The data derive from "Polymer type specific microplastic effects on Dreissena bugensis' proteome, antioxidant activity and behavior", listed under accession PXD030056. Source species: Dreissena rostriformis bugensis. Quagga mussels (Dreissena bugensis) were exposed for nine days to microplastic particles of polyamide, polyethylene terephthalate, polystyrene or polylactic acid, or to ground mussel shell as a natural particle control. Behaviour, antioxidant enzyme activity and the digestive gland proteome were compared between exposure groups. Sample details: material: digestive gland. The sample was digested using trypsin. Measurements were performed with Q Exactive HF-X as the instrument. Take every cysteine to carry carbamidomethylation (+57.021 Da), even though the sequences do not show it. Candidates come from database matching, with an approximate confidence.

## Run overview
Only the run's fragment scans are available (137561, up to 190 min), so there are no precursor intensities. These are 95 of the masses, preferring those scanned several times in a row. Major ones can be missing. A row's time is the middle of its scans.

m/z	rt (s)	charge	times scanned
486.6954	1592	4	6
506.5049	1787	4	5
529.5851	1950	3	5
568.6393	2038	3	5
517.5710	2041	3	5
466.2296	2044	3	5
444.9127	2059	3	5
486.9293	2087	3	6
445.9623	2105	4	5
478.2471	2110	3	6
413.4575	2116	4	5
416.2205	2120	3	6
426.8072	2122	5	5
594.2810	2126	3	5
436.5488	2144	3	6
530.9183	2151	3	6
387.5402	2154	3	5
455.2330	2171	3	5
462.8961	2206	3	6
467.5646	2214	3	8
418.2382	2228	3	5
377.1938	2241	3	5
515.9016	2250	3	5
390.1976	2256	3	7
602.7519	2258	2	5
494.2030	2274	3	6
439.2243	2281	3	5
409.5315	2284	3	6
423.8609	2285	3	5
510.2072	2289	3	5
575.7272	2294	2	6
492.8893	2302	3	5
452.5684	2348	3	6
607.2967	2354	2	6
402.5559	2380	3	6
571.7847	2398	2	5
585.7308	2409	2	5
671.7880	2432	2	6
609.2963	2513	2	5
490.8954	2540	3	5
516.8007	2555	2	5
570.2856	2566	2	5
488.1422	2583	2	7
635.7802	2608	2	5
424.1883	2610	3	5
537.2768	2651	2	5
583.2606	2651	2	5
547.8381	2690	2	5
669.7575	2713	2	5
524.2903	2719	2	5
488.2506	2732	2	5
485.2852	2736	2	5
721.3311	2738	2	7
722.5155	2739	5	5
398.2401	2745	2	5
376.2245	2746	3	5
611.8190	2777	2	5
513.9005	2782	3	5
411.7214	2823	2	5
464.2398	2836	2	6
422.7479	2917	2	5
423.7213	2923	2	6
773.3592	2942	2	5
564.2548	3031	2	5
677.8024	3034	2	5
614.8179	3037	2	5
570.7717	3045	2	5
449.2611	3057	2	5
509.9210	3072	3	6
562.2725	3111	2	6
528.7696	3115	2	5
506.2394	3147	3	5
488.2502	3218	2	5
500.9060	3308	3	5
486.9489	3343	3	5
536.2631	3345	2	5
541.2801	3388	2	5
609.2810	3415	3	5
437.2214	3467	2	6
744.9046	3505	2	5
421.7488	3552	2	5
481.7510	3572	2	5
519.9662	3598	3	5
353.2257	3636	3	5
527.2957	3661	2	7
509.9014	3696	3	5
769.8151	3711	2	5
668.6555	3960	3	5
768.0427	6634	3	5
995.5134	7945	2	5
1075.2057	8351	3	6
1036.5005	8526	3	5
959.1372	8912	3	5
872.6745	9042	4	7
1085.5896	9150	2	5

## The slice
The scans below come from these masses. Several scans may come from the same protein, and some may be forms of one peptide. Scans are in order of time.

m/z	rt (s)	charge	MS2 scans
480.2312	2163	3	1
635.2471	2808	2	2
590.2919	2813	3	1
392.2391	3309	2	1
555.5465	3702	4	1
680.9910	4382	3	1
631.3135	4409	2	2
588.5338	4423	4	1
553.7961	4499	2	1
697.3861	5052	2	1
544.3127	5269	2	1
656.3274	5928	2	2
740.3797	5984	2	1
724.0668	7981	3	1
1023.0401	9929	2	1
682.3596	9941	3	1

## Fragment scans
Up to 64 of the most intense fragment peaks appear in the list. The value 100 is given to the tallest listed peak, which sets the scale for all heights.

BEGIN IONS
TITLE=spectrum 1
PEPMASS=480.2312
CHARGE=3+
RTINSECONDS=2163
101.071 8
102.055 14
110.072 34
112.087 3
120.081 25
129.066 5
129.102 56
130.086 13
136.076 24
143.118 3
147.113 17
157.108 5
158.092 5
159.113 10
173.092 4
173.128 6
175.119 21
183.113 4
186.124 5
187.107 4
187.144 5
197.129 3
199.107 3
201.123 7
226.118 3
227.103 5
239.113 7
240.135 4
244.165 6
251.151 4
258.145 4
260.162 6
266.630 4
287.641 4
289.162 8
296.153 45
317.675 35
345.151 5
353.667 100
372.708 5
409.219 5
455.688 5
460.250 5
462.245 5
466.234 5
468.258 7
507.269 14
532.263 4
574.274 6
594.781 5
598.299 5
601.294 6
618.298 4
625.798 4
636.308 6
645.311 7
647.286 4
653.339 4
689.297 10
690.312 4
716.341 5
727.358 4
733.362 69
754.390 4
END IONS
Peptide matches:
#1 RRYDDPEFQGR - 99%
Source protein: Uncharacterized protein (DPMN_104814, A0A9D4K1Y1, Dreissena polymorpha)
Peaks accounted for: 101.07: imm Q | 102.06: imm E | 112.09: imm R-NH3 | 120.08: imm F | 136.08: imm Y | 157.11: b2^2 | 158.09: y1-NH3 | 175.12: y1 | 199.11: internal PE-CO | 227.10: internal PE | 287.64: b4-NH3^2 | 296.15: b4^2 | 345.15: b5-NH3^2 | 353.67: b5^2 | 507.27: y4 | 574.27: b4-NH3 | 618.30: y5-H2O | 636.31: y5 | 689.30: b5-NH3 | 716.34: y6-NH3 | 733.36: y6

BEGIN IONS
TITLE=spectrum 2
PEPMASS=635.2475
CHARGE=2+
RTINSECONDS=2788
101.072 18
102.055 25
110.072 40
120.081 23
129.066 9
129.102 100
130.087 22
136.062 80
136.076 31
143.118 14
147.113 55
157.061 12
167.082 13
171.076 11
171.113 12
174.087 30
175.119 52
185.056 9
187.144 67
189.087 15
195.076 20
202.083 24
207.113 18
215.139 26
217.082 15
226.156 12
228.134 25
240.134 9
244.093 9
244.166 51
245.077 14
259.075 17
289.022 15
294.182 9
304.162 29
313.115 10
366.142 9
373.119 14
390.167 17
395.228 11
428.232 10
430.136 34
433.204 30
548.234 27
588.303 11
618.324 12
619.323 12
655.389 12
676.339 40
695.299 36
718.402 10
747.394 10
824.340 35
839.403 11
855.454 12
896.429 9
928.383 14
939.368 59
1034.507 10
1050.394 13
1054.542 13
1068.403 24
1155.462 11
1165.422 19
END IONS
Peptide matches:
#1 NSEDEFDEER - 99%
Source protein: Signal recognition particle subunit SRP72 (DPMN_163156, A0A9D4IUX8, Dreissena polymorpha)
Peaks accounted for: 102.06: imm E | 120.08: imm F | 174.09: a2 | 175.12: y1 | 185.06: b2-NH3 | 202.08: b2 | 304.16: y2 | 313.12: b3-H2O | 433.20: y3 | 548.23: y4 | 695.30: y5 | 824.34: y6 | 939.37: y7 | 1050.39: y8-H2O | 1068.40: y8

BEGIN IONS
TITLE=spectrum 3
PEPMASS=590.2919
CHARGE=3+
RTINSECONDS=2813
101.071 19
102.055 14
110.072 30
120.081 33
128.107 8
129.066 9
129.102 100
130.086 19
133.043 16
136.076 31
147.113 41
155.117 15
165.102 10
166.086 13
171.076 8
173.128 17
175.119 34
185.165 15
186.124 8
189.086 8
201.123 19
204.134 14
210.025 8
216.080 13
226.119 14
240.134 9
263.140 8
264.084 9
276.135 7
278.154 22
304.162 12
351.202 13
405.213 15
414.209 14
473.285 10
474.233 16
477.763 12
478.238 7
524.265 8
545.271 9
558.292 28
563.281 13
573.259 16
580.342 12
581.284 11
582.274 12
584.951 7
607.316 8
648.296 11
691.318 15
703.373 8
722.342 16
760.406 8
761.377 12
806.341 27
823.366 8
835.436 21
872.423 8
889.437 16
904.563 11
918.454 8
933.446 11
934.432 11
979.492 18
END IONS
Peptide matches:
#1 RQEYNDKLDQQFGK - 99%
Source protein: Uncharacterized protein (DPMN_104814, A0A9D4K1Y1, Dreissena polymorpha)
Peaks accounted for: 101.07: imm Q | 102.06: imm E | 120.08: imm F | 129.10: y1-H2O | 130.09: y1-NH3 | 136.08: imm Y | 147.11: y1 | 186.12: y2-H2O | 204.13: y2 | 240.13: y4^2 | 304.16: y5^2 | 351.20: y3 | 414.21: b3 | 524.27: b8^2 | 573.26: b9-NH3^2 | 607.32: y5 | 691.32: b5 | 722.34: y6 | 806.34: b6 | 835.44: y7 | 934.43: b7

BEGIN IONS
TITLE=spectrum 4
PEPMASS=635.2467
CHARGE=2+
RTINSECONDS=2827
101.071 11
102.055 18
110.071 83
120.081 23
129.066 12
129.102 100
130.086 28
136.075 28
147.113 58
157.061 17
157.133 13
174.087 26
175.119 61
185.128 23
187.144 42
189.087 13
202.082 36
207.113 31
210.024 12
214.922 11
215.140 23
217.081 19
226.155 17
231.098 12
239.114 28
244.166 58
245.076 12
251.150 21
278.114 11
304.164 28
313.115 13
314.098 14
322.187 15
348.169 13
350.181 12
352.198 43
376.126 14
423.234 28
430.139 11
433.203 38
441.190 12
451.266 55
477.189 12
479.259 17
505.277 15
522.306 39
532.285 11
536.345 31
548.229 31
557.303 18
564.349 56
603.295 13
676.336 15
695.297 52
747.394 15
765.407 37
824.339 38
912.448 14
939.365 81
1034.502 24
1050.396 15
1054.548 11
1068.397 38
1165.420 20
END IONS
Same precursor as scan 2. Shared peaks include that scan's b2, y1, y2, y3, y4, y5, y6 and y7.
Peptide matches:
#1 NSEDEFDEER - 99%
Source protein: Signal recognition particle subunit SRP72 (DPMN_163156, A0A9D4IUX8, Dreissena polymorpha)
Peaks accounted for: 102.06: imm E | 120.08: imm F | 174.09: a2 | 175.12: y1 | 202.08: b2 | 304.16: y2 | 313.12: b3-H2O | 314.10: b3-NH3 | 433.20: y3 | 548.23: y4 | 695.30: y5 | 824.34: y6 | 939.37: y7 | 1050.40: y8-H2O

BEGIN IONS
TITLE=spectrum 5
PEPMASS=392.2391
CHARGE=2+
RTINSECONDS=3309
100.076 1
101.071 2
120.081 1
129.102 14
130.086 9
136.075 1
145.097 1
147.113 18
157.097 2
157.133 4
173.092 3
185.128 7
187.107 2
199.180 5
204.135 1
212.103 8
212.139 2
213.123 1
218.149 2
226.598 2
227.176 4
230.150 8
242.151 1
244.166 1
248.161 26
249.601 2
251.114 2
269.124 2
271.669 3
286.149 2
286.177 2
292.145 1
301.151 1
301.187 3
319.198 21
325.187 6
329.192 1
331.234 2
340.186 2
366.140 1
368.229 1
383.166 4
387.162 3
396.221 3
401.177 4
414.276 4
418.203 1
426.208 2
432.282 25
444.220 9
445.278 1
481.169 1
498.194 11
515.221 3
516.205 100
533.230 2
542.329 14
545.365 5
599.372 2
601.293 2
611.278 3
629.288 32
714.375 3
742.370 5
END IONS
Peptide matches:
#1 QAGIIPGK - 55%
Source protein: Uncharacterized protein (DPMN_072542, A0A9D3Z9G7, Dreissena polymorpha), if the peptide is right
Peaks accounted for: 101.07: a1 | 129.10: y1-H2O | 130.09: y1-NH3 | 147.11: y1 | 187.11: y2-NH3 | 204.14: y2 | 301.19: y3 | 414.28: y4
Probable co-eluting peptide: ERDDIILATK/3 at m/z 391.89, with 248.16: y2 | 286.15: b2 | 319.20: y3 | 401.18: b3 | 432.28: y4 | 516.21: b4 | 545.37: y5 | 629.29: b5 | 742.37: b6

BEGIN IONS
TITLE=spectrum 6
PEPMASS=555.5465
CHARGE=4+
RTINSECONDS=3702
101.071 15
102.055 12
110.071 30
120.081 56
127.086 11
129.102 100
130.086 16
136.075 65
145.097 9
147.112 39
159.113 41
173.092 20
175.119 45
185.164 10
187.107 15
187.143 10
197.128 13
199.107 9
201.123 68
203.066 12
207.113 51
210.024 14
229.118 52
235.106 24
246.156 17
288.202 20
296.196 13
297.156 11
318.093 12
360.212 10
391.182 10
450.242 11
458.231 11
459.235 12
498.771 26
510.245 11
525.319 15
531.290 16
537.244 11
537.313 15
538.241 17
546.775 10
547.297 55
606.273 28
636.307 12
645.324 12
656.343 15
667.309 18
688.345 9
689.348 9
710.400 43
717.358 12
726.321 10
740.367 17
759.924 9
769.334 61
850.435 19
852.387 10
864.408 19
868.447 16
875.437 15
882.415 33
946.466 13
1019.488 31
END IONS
Peptide matches:
#1 SGPPAQYVPTKPPPGPGYRPR - 85%
Source protein: Uncharacterized protein (DPMN_104814, A0A9D4K1Y1, Dreissena polymorpha)
Peaks accounted for: 101.07: imm Q | 136.08: imm Y | 175.12: y1 | 450.24: y8^2 | 498.77: y9^2 | 547.30: y10^2 | 710.40: y13^2 | 759.92: y14^2

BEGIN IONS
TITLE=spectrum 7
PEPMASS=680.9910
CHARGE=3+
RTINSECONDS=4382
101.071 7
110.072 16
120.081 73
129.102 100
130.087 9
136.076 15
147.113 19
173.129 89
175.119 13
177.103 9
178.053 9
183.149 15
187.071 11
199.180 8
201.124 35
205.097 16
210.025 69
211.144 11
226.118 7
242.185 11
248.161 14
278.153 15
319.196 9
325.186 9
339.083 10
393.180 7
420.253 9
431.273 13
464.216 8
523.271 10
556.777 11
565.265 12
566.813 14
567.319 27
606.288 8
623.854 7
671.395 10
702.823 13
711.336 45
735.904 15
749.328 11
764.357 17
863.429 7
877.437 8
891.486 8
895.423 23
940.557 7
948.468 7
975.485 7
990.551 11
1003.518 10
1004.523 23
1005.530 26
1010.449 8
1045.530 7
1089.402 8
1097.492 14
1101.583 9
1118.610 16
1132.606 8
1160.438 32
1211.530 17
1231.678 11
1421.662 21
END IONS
Peptide matches:
#1 FGGGTSLPLNSDGYEDKQR - 90%
Source protein: Uncharacterized protein (DPMN_104814, A0A9D4K1Y1, Dreissena polymorpha)
Peaks accounted for: 101.07: imm Q | 120.08: imm F | 136.08: imm Y | 175.12: y1 | 177.10: a2 | 205.10: b2 | 325.19: internal PLN | 431.27: y3 | 702.82: y12-NH3^2 | 711.34: y12^2 | 895.42: y7 | 1010.45: y8 | 1097.49: y9 | 1211.53: y10 | 1421.66: y12

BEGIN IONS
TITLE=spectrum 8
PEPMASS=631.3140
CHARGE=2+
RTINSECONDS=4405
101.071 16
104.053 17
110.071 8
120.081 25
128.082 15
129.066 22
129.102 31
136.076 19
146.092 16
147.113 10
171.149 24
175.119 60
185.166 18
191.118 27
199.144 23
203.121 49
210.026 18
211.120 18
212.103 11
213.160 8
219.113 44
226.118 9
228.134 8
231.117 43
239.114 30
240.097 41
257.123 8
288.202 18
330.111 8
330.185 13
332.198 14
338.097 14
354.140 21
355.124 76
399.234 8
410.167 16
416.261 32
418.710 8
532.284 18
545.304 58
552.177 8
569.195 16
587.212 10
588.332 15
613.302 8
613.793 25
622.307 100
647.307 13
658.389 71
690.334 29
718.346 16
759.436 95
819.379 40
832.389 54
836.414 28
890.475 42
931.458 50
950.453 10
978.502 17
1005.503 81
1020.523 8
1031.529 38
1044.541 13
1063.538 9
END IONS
Peptide matches:
#1 QQDMTLEQLR - 99%
Source protein: Cytochrome b5 heme-binding domain-containing protein (DPMN_116366, A0A9D4KPA7, Dreissena polymorpha)
Peaks accounted for: 101.07: a1 | 104.05: imm M | 175.12: y1 | 239.11: b2-H2O | 240.10: b2-NH3 | 257.12: b2 | 288.20: y2 | 354.14: b3-H2O | 355.12: b3-NH3 | 399.23: y3-NH3 | 416.26: y3 | 545.30: y4 | 587.21: b5-NH3 | 622.31: precursor-H2O^2 | 658.39: y5 | 759.44: y6 | 890.48: y7 | 1005.50: y8

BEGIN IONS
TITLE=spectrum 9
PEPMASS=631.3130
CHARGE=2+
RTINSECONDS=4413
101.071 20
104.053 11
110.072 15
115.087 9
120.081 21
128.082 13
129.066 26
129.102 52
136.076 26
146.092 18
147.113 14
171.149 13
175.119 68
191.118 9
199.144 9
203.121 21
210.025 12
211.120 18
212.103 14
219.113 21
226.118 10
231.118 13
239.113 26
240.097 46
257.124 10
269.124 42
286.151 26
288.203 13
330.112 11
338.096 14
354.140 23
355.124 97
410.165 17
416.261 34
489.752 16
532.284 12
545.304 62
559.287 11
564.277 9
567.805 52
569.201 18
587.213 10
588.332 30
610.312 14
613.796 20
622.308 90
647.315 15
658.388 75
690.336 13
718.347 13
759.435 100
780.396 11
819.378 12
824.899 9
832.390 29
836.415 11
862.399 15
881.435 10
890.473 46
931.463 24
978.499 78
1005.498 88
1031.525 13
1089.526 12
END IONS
The same precursor as scan 8 and at about the same time. Recurring here: that scan's y1, y2, y3, y4, y5, y6, y7 and y8.
Peptide matches:
#1 QQDMTLEQLR - 99%
Source protein: Cytochrome b5 heme-binding domain-containing protein (DPMN_116366, A0A9D4KPA7, Dreissena polymorpha)
Peaks accounted for: 101.07: a1 | 104.05: imm M | 175.12: y1 | 239.11: b2-H2O | 240.10: b2-NH3 | 257.12: b2 | 288.20: y2 | 354.14: b3-H2O | 355.12: b3-NH3 | 416.26: y3 | 545.30: y4 | 587.21: b5-NH3 | 622.31: precursor-H2O^2 | 658.39: y5 | 759.44: y6 | 890.47: y7 | 1005.50: y8

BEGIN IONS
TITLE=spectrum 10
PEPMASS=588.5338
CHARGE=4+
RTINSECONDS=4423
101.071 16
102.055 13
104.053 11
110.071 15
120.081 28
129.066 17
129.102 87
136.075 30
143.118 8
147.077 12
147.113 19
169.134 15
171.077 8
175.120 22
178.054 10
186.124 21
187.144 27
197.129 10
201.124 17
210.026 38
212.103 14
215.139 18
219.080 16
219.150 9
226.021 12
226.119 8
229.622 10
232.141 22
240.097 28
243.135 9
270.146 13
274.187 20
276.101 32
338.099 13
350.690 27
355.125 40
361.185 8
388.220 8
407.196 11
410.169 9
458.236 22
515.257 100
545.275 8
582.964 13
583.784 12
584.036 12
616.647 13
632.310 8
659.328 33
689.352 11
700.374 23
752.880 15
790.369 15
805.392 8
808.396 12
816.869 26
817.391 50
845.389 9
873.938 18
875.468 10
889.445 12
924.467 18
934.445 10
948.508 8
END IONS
Peptide matches:
#1 QQDMTLEQLREYDGKGPEGR via the M+1 peak - 98%
Source protein: Cytochrome b5 heme-binding domain-containing protein (DPMN_116366, A0A9D4KPA7, Dreissena polymorpha)
Peaks accounted for: 101.07: a1 | 102.06: imm E | 104.05: imm M | 136.08: imm Y | 175.12: y1 | 186.12: internal GK | 187.14: internal TL-CO | 197.13: internal TL-H2O | 215.14: internal TL | 229.62: y4^2 | 232.14: y2 | 240.10: b2-NH3 | 243.14: internal LE | 350.69: y7^2 | 355.13: b3-NH3 | 361.19: y3 | 458.24: y4 | 515.26: y5 | 545.28: y14^3 | 582.96: y15^3 | 583.78: precursor-H2O^4 | 584.04: precursor-H2O^4+i | 616.65: y16^3 | 632.31: y11^2 | 700.37: y7 | 752.88: y13^2 | 808.40: y14-H2O^2 | 816.87: b13-H2O^2 | 845.39: b14-H2O^2 | 873.94: y15^2 | 924.47: y16^2

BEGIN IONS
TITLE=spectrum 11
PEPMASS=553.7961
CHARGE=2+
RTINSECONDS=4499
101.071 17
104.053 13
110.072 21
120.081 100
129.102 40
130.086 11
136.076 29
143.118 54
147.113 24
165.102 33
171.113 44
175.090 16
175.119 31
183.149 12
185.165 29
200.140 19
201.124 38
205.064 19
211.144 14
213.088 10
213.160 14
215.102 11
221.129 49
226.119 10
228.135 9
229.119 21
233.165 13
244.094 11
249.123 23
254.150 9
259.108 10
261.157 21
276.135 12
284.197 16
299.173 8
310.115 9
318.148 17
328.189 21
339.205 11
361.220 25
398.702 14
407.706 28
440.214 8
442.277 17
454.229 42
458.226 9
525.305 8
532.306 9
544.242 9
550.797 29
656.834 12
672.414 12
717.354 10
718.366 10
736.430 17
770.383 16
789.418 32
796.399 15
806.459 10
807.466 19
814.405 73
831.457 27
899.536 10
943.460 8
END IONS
Peptide matches:
#1 FQDALSAINK - 90%
Source protein: Signal recognition particle subunit SRP72 (DPMN_163156, A0A9D4IUX8, Dreissena polymorpha)
Peaks accounted for: 101.07: imm Q | 120.08: imm F | 129.10: y1-H2O | 130.09: y1-NH3 | 147.11: y1 | 259.11: b2-NH3 | 261.16: y2 | 276.14: b2 | 532.31: y5 | 831.46: y8 | 943.46: b9-NH3

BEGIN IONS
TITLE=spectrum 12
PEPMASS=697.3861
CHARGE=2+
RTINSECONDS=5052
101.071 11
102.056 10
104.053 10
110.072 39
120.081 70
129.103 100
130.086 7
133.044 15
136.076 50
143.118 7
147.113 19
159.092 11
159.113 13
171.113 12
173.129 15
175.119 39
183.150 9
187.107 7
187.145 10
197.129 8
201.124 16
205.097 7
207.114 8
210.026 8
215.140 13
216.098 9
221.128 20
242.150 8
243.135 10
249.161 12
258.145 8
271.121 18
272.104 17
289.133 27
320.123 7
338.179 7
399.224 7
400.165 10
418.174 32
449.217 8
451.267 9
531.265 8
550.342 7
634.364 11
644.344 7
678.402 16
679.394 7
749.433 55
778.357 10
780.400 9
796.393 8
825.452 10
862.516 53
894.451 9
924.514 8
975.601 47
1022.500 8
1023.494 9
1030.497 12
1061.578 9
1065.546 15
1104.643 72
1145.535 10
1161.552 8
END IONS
Peptide matches:
#1 CKELLAQVLYR via the M+1 peak - 99%
Source protein: Signal recognition particle subunit SRP72 (DPMN_163156, A0A9D4IUX8, Dreissena polymorpha)
Peaks accounted for: 101.07: imm Q | 102.06: imm E | 133.04: a1 | 136.08: imm Y | 175.12: y1 | 215.14: internal EL-CO | 243.14: internal EL | 258.15: internal KE | 271.12: b2-H2O | 272.10: b2-NH3 | 289.13: b2 | 338.18: y2 | 400.17: b3-H2O | 418.17: b3 | 451.27: y3 | 531.27: b4 | 550.34: y4 | 644.34: b5 | 678.40: y5 | 749.43: y6 | 862.52: y7 | 975.60: y8 | 1104.64: y9

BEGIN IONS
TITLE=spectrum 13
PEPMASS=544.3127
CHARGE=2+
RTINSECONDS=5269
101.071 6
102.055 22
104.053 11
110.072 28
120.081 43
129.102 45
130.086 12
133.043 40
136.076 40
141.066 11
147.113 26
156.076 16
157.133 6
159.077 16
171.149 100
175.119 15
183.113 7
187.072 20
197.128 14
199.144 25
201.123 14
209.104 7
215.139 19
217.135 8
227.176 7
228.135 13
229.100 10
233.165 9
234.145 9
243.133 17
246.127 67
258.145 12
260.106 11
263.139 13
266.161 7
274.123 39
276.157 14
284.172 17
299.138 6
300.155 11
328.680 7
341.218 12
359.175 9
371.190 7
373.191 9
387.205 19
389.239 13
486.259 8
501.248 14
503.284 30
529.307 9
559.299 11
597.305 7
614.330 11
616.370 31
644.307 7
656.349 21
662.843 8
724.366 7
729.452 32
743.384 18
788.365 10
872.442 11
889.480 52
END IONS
Peptide matches:
#1 VVCLINLEK - 99%
Source protein: Signal recognition particle subunit SRP72 (DPMN_163156, A0A9D4IUX8, Dreissena polymorpha)
Peaks accounted for: 102.06: imm E | 129.10: y1-H2O | 130.09: y1-NH3 | 133.04: imm C(cam) | 147.11: y1 | 171.15: a2 | 199.14: b2 | 258.15: y2-H2O | 276.16: y2 | 341.22: internal LIN | 359.18: b3 | 373.19: internal VCL | 387.21: internal CLI | 389.24: y3 | 486.26: y4-NH3 | 501.25: internal CLIN | 503.28: y4 | 616.37: y5 | 729.45: y6 | 889.48: y7

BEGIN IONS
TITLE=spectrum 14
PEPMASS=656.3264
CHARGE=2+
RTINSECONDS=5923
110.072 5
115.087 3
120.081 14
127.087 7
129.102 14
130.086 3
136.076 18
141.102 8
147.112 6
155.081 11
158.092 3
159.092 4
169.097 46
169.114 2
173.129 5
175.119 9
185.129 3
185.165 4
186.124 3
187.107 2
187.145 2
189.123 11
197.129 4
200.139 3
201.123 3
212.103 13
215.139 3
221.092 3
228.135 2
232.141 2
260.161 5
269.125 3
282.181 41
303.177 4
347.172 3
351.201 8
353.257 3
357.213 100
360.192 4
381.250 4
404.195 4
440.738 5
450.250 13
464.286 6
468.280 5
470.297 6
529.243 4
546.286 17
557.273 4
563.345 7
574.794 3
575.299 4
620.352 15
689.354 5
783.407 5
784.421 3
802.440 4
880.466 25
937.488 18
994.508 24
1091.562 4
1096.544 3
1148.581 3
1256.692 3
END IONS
Peptide matches:
#1 YGPGGPYGLFAGR - 99%
Source protein: Cytochrome b5 heme-binding domain-containing protein (DPMN_116366, A0A9D4KPA7, Dreissena polymorpha)
Peaks accounted for: 120.08: imm F | 136.08: imm Y | 158.09: y1-NH3 | 175.12: y1 | 212.10: internal GPG | 221.09: b2 | 232.14: y2 | 269.13: internal GPGG | 303.18: y3 | 440.74: y8^2 | 450.25: y4 | 529.24: b6 | 546.29: y11^2 | 574.79: y12^2 | 575.30: y12^2+i | 620.35: y6 | 783.41: y7 | 880.47: y8 | 937.49: y9 | 994.51: y10 | 1091.56: y11 | 1148.58: y12

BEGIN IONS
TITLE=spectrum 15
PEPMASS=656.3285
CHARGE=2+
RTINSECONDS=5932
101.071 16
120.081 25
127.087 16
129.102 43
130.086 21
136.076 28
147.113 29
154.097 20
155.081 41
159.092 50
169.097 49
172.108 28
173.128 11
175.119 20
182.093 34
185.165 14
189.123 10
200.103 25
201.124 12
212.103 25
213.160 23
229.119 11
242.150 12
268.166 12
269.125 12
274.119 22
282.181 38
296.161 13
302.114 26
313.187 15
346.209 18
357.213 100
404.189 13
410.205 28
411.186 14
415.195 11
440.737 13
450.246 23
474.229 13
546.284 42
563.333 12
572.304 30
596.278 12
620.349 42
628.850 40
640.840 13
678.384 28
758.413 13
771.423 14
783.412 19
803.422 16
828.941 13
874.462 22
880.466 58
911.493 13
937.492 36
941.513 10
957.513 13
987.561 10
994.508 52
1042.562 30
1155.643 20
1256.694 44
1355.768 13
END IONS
The same precursor as scan 14 and at about the same time. Shared peaks include that scan's y4, y6, y7, y8, y8^2, y9, y10 and y11^2.
Peptide matches:
#1 YGPGGPYGLFAGR - 99%
Source protein: Cytochrome b5 heme-binding domain-containing protein (DPMN_116366, A0A9D4KPA7, Dreissena polymorpha)
Peaks accounted for: 120.08: imm F | 136.08: imm Y | 175.12: y1 | 212.10: internal GPG | 269.13: internal GPGG | 440.74: y8^2 | 450.25: y4 | 546.28: y11^2 | 563.33: y5 | 620.35: y6 | 783.41: y7 | 880.47: y8 | 937.49: y9 | 994.51: y10

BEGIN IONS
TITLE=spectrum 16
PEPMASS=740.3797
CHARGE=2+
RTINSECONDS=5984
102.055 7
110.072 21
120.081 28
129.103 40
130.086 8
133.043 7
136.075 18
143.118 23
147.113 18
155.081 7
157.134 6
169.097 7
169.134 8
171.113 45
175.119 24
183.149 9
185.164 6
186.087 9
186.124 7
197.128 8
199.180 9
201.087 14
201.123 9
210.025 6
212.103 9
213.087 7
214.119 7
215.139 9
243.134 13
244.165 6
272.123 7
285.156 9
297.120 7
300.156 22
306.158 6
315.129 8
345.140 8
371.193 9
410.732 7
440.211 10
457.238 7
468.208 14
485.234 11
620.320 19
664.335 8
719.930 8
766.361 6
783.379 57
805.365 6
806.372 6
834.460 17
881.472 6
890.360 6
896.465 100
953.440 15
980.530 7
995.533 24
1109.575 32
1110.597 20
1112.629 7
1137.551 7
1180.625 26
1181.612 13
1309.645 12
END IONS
Peptide matches:
#1 VAEANVLYNT[Formyl]VMK - 85%
Source protein: Signal recognition particle subunit SRP72 (DPMN_163156, A0A9D4IUX8, Dreissena polymorpha)
Peaks accounted for: 102.06: imm E | 129.10: y1-H2O | 130.09: y1-NH3 | 136.08: imm Y | 143.12: a2 | 147.11: y1 | 171.11: b2 | 186.09: internal AN | 186.12: internal NV-CO | 201.09: internal AE | 214.12: internal NV | 272.12: internal AEA | 285.16: internal ANV | 297.12: internal EAN-H2O | 300.16: b3 | 315.13: internal EAN | 371.19: b4 | 440.21: y7-NH3^2 | 468.21: b5-NH3 | 485.23: b5 | 783.38: y6 | 896.47: y7 | 995.53: y8 | 1109.58: y9 | 1180.63: y10 | 1309.65: y11

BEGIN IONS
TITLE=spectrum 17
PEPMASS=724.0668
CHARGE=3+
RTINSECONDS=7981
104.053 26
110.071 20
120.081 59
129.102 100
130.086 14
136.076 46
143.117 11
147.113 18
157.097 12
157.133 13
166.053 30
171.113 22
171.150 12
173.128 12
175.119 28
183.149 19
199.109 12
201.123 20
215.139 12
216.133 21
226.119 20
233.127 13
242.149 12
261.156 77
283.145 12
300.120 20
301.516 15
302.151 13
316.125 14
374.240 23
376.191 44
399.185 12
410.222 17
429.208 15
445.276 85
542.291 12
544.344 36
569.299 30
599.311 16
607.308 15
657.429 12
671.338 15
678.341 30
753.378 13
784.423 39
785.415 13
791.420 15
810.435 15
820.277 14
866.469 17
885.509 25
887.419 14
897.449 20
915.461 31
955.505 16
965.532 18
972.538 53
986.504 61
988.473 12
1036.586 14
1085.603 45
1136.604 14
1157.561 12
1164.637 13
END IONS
Peptide matches:
#1 SKPSDVGLMAVLSNNLVAINK - 99%
Source protein: Signal recognition particle subunit SRP72 (DPMN_163156, A0A9D4IUX8, Dreissena polymorpha)
Peaks accounted for: 104.05: imm M | 129.10: y1-H2O | 130.09: y1-NH3 | 147.11: y1 | 157.10: b3^2 | 199.11: b2-NH3 | 216.13: b2 | 261.16: y2 | 300.12: internal PSD | 302.15: internal GLM | 316.13: internal SNN | 374.24: y3 | 399.19: internal PSDV | 429.21: internal LSNN | 445.28: y4 | 544.34: y5 | 657.43: y6 | 671.34: b7 | 784.42: b8 | 885.51: y8 | 897.45: b9-H2O | 915.46: b9 | 972.54: y9 | 986.50: b10 | 1085.60: precursor^2

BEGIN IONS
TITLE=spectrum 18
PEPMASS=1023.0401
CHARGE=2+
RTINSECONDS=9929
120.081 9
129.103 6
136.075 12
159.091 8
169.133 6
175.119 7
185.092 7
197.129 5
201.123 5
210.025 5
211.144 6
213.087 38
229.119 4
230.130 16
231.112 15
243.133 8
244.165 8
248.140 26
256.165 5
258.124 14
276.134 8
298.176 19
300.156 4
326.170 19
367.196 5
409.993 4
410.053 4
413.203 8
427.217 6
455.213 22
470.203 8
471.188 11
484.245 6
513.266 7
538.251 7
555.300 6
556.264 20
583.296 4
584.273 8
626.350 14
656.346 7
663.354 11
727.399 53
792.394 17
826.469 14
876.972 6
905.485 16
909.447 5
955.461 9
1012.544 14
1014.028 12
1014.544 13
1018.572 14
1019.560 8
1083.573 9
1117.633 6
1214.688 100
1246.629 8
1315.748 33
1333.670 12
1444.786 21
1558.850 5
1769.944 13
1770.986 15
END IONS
Peptide matches:
#1 QFPDIETPVLIEAAQFAR - 99%
Source protein: Signal recognition particle subunit SRP72 (DPMN_163156, A0A9D4IUX8, Dreissena polymorpha)
Peaks accounted for: 120.08: imm F | 169.13: internal PV-CO | 175.12: y1 | 185.09: internal PD-CO | 197.13: internal PV | 201.12: internal DI-CO | 213.09: internal PD | 229.12: internal DI | 243.13: internal IE | 248.14: a2 | 258.12: b2-H2O | 276.13: b2 | 298.18: internal TPV | 326.17: internal PDI | 427.22: internal ETPV | 455.21: internal PDIE | 470.20: b4-H2O | 471.19: b4-NH3 | 556.26: internal PDIET | 583.30: b5-H2O | 584.27: b5-NH3 | 663.35: y6 | 792.39: y7 | 876.97: y16-NH3^2 | 905.49: y8 | 1014.03: precursor-H2O^2 | 1014.54: precursor-NH3^2 | 1018.57: y9 | 1117.63: y10 | 1214.69: y11 | 1315.75: y12 | 1444.79: y13 | 1769.94: y16

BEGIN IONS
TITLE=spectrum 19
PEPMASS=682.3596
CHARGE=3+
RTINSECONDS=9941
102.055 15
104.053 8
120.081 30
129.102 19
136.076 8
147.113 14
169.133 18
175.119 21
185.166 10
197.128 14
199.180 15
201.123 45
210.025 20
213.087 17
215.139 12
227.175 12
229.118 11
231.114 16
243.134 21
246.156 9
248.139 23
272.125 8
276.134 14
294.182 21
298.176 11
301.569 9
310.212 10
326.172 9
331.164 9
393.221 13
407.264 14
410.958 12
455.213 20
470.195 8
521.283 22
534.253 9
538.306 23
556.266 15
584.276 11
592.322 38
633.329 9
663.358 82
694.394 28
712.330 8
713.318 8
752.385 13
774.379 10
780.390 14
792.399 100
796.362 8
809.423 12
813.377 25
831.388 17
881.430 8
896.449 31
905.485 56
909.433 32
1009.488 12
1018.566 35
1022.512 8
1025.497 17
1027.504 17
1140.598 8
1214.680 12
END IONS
Same neutral mass as scan 18, in a different charge state and at about the same time. Recurring here: that scan's b2, y1, y6, y7, y8, y9 and y11.
Peptide matches:
#1 QFPDIETPVLIEAAQFAR - 99%
Source protein: Signal recognition particle subunit SRP72 (DPMN_163156, A0A9D4IUX8, Dreissena polymorpha)
Peaks accounted for: 102.06: imm E | 120.08: imm F | 169.13: internal PV-CO | 175.12: y1 | 197.13: internal PV | 199.18: internal LI-CO | 201.12: internal DI-CO | 213.09: internal PD | 215.14: internal IE-CO | 227.18: internal LI | 229.12: internal DI | 243.13: internal IE | 246.16: y2 | 248.14: a2 | 272.13: internal EAA | 276.13: b2 | 298.18: internal TPV | 310.21: internal PVL | 326.17: internal PDI | 393.22: y3 | 455.21: internal PDIE | 521.28: y4 | 584.28: b5-NH3 | 592.32: y5 | 663.36: y6 | 712.33: b6-H2O | 713.32: b6-NH3 | 792.40: y7 | 813.38: b7-H2O | 831.39: b7 | 905.49: y8 | 1009.49: b9-H2O | 1018.57: y9 | 1027.50: b9 | 1140.60: b10 | 1214.68: y11

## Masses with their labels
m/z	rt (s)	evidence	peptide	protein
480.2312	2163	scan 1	RRYDDPEFQGR	Uncharacterized protein (A0A9D4K1Y1)
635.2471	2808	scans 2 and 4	NSEDEFDEER	Signal recognition particle subunit SRP72 (A0A9D4IUX8)
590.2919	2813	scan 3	RQEYNDKLDQQFGK	Uncharacterized protein (A0A9D4K1Y1)
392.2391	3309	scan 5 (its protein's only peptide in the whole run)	QAGIIPGK (uncertain)	Uncharacterized protein (A0A9D3Z9G7), if the peptide is right (rests on one peptide)
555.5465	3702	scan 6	SGPPAQYVPTKPPPGPGYRPR	Uncharacterized protein (A0A9D4K1Y1)
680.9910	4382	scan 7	FGGGTSLPLNSDGYEDKQR	Uncharacterized protein (A0A9D4K1Y1)
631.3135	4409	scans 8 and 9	QQDMTLEQLR	Cytochrome b5 heme-binding domain-containing protein (A0A9D4KPA7)
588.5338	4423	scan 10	QQDMTLEQLREYDGKGPEGR via the M+1 peak	Cytochrome b5 heme-binding domain-containing protein (A0A9D4KPA7)
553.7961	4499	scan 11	FQDALSAINK	Signal recognition particle subunit SRP72 (A0A9D4IUX8)
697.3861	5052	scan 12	CKELLAQVLYR via the M+1 peak	Signal recognition particle subunit SRP72 (A0A9D4IUX8)
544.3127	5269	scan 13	VVCLINLEK	Signal recognition particle subunit SRP72 (A0A9D4IUX8)
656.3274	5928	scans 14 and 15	YGPGGPYGLFAGR	Cytochrome b5 heme-binding domain-containing protein (A0A9D4KPA7)
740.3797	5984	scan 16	VAEANVLYNT[Formyl]VMK	Signal recognition particle subunit SRP72 (A0A9D4IUX8)
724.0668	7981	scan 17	SKPSDVGLMAVLSNNLVAINK	Signal recognition particle subunit SRP72 (A0A9D4IUX8)
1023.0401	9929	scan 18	QFPDIETPVLIEAAQFAR	Signal recognition particle subunit SRP72 (A0A9D4IUX8)
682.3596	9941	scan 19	QFPDIETPVLIEAAQFAR	Signal recognition particle subunit SRP72 (A0A9D4IUX8)

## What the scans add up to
- Scans 1, 3, 6 and 7: 4 peptides of Uncharacterized protein (DPMN_104814, A0A9D4K1Y1, Dreissena polymorpha). These scans cover residues 34-52, 267-287, 478-491 and 540-550 of its 560 residues.
- Scans 2, 4, 11, 12, 13, 16, 17, 18 and 19: 7 peptides of Signal recognition particle subunit SRP72 (DPMN_163156, A0A9D4IUX8, Dreissena polymorpha). These scans cover residues 51-69, 109-119, 136-145, 240-273 and 331-348 of its 418 residues.
- Scans 8, 9, 10, 14 and 15: 3 peptides of Cytochrome b5 heme-binding domain-containing protein (DPMN_116366, A0A9D4KPA7, Dreissena polymorpha). These scans cover residues 3-22 and 41-53 of its 136 residues.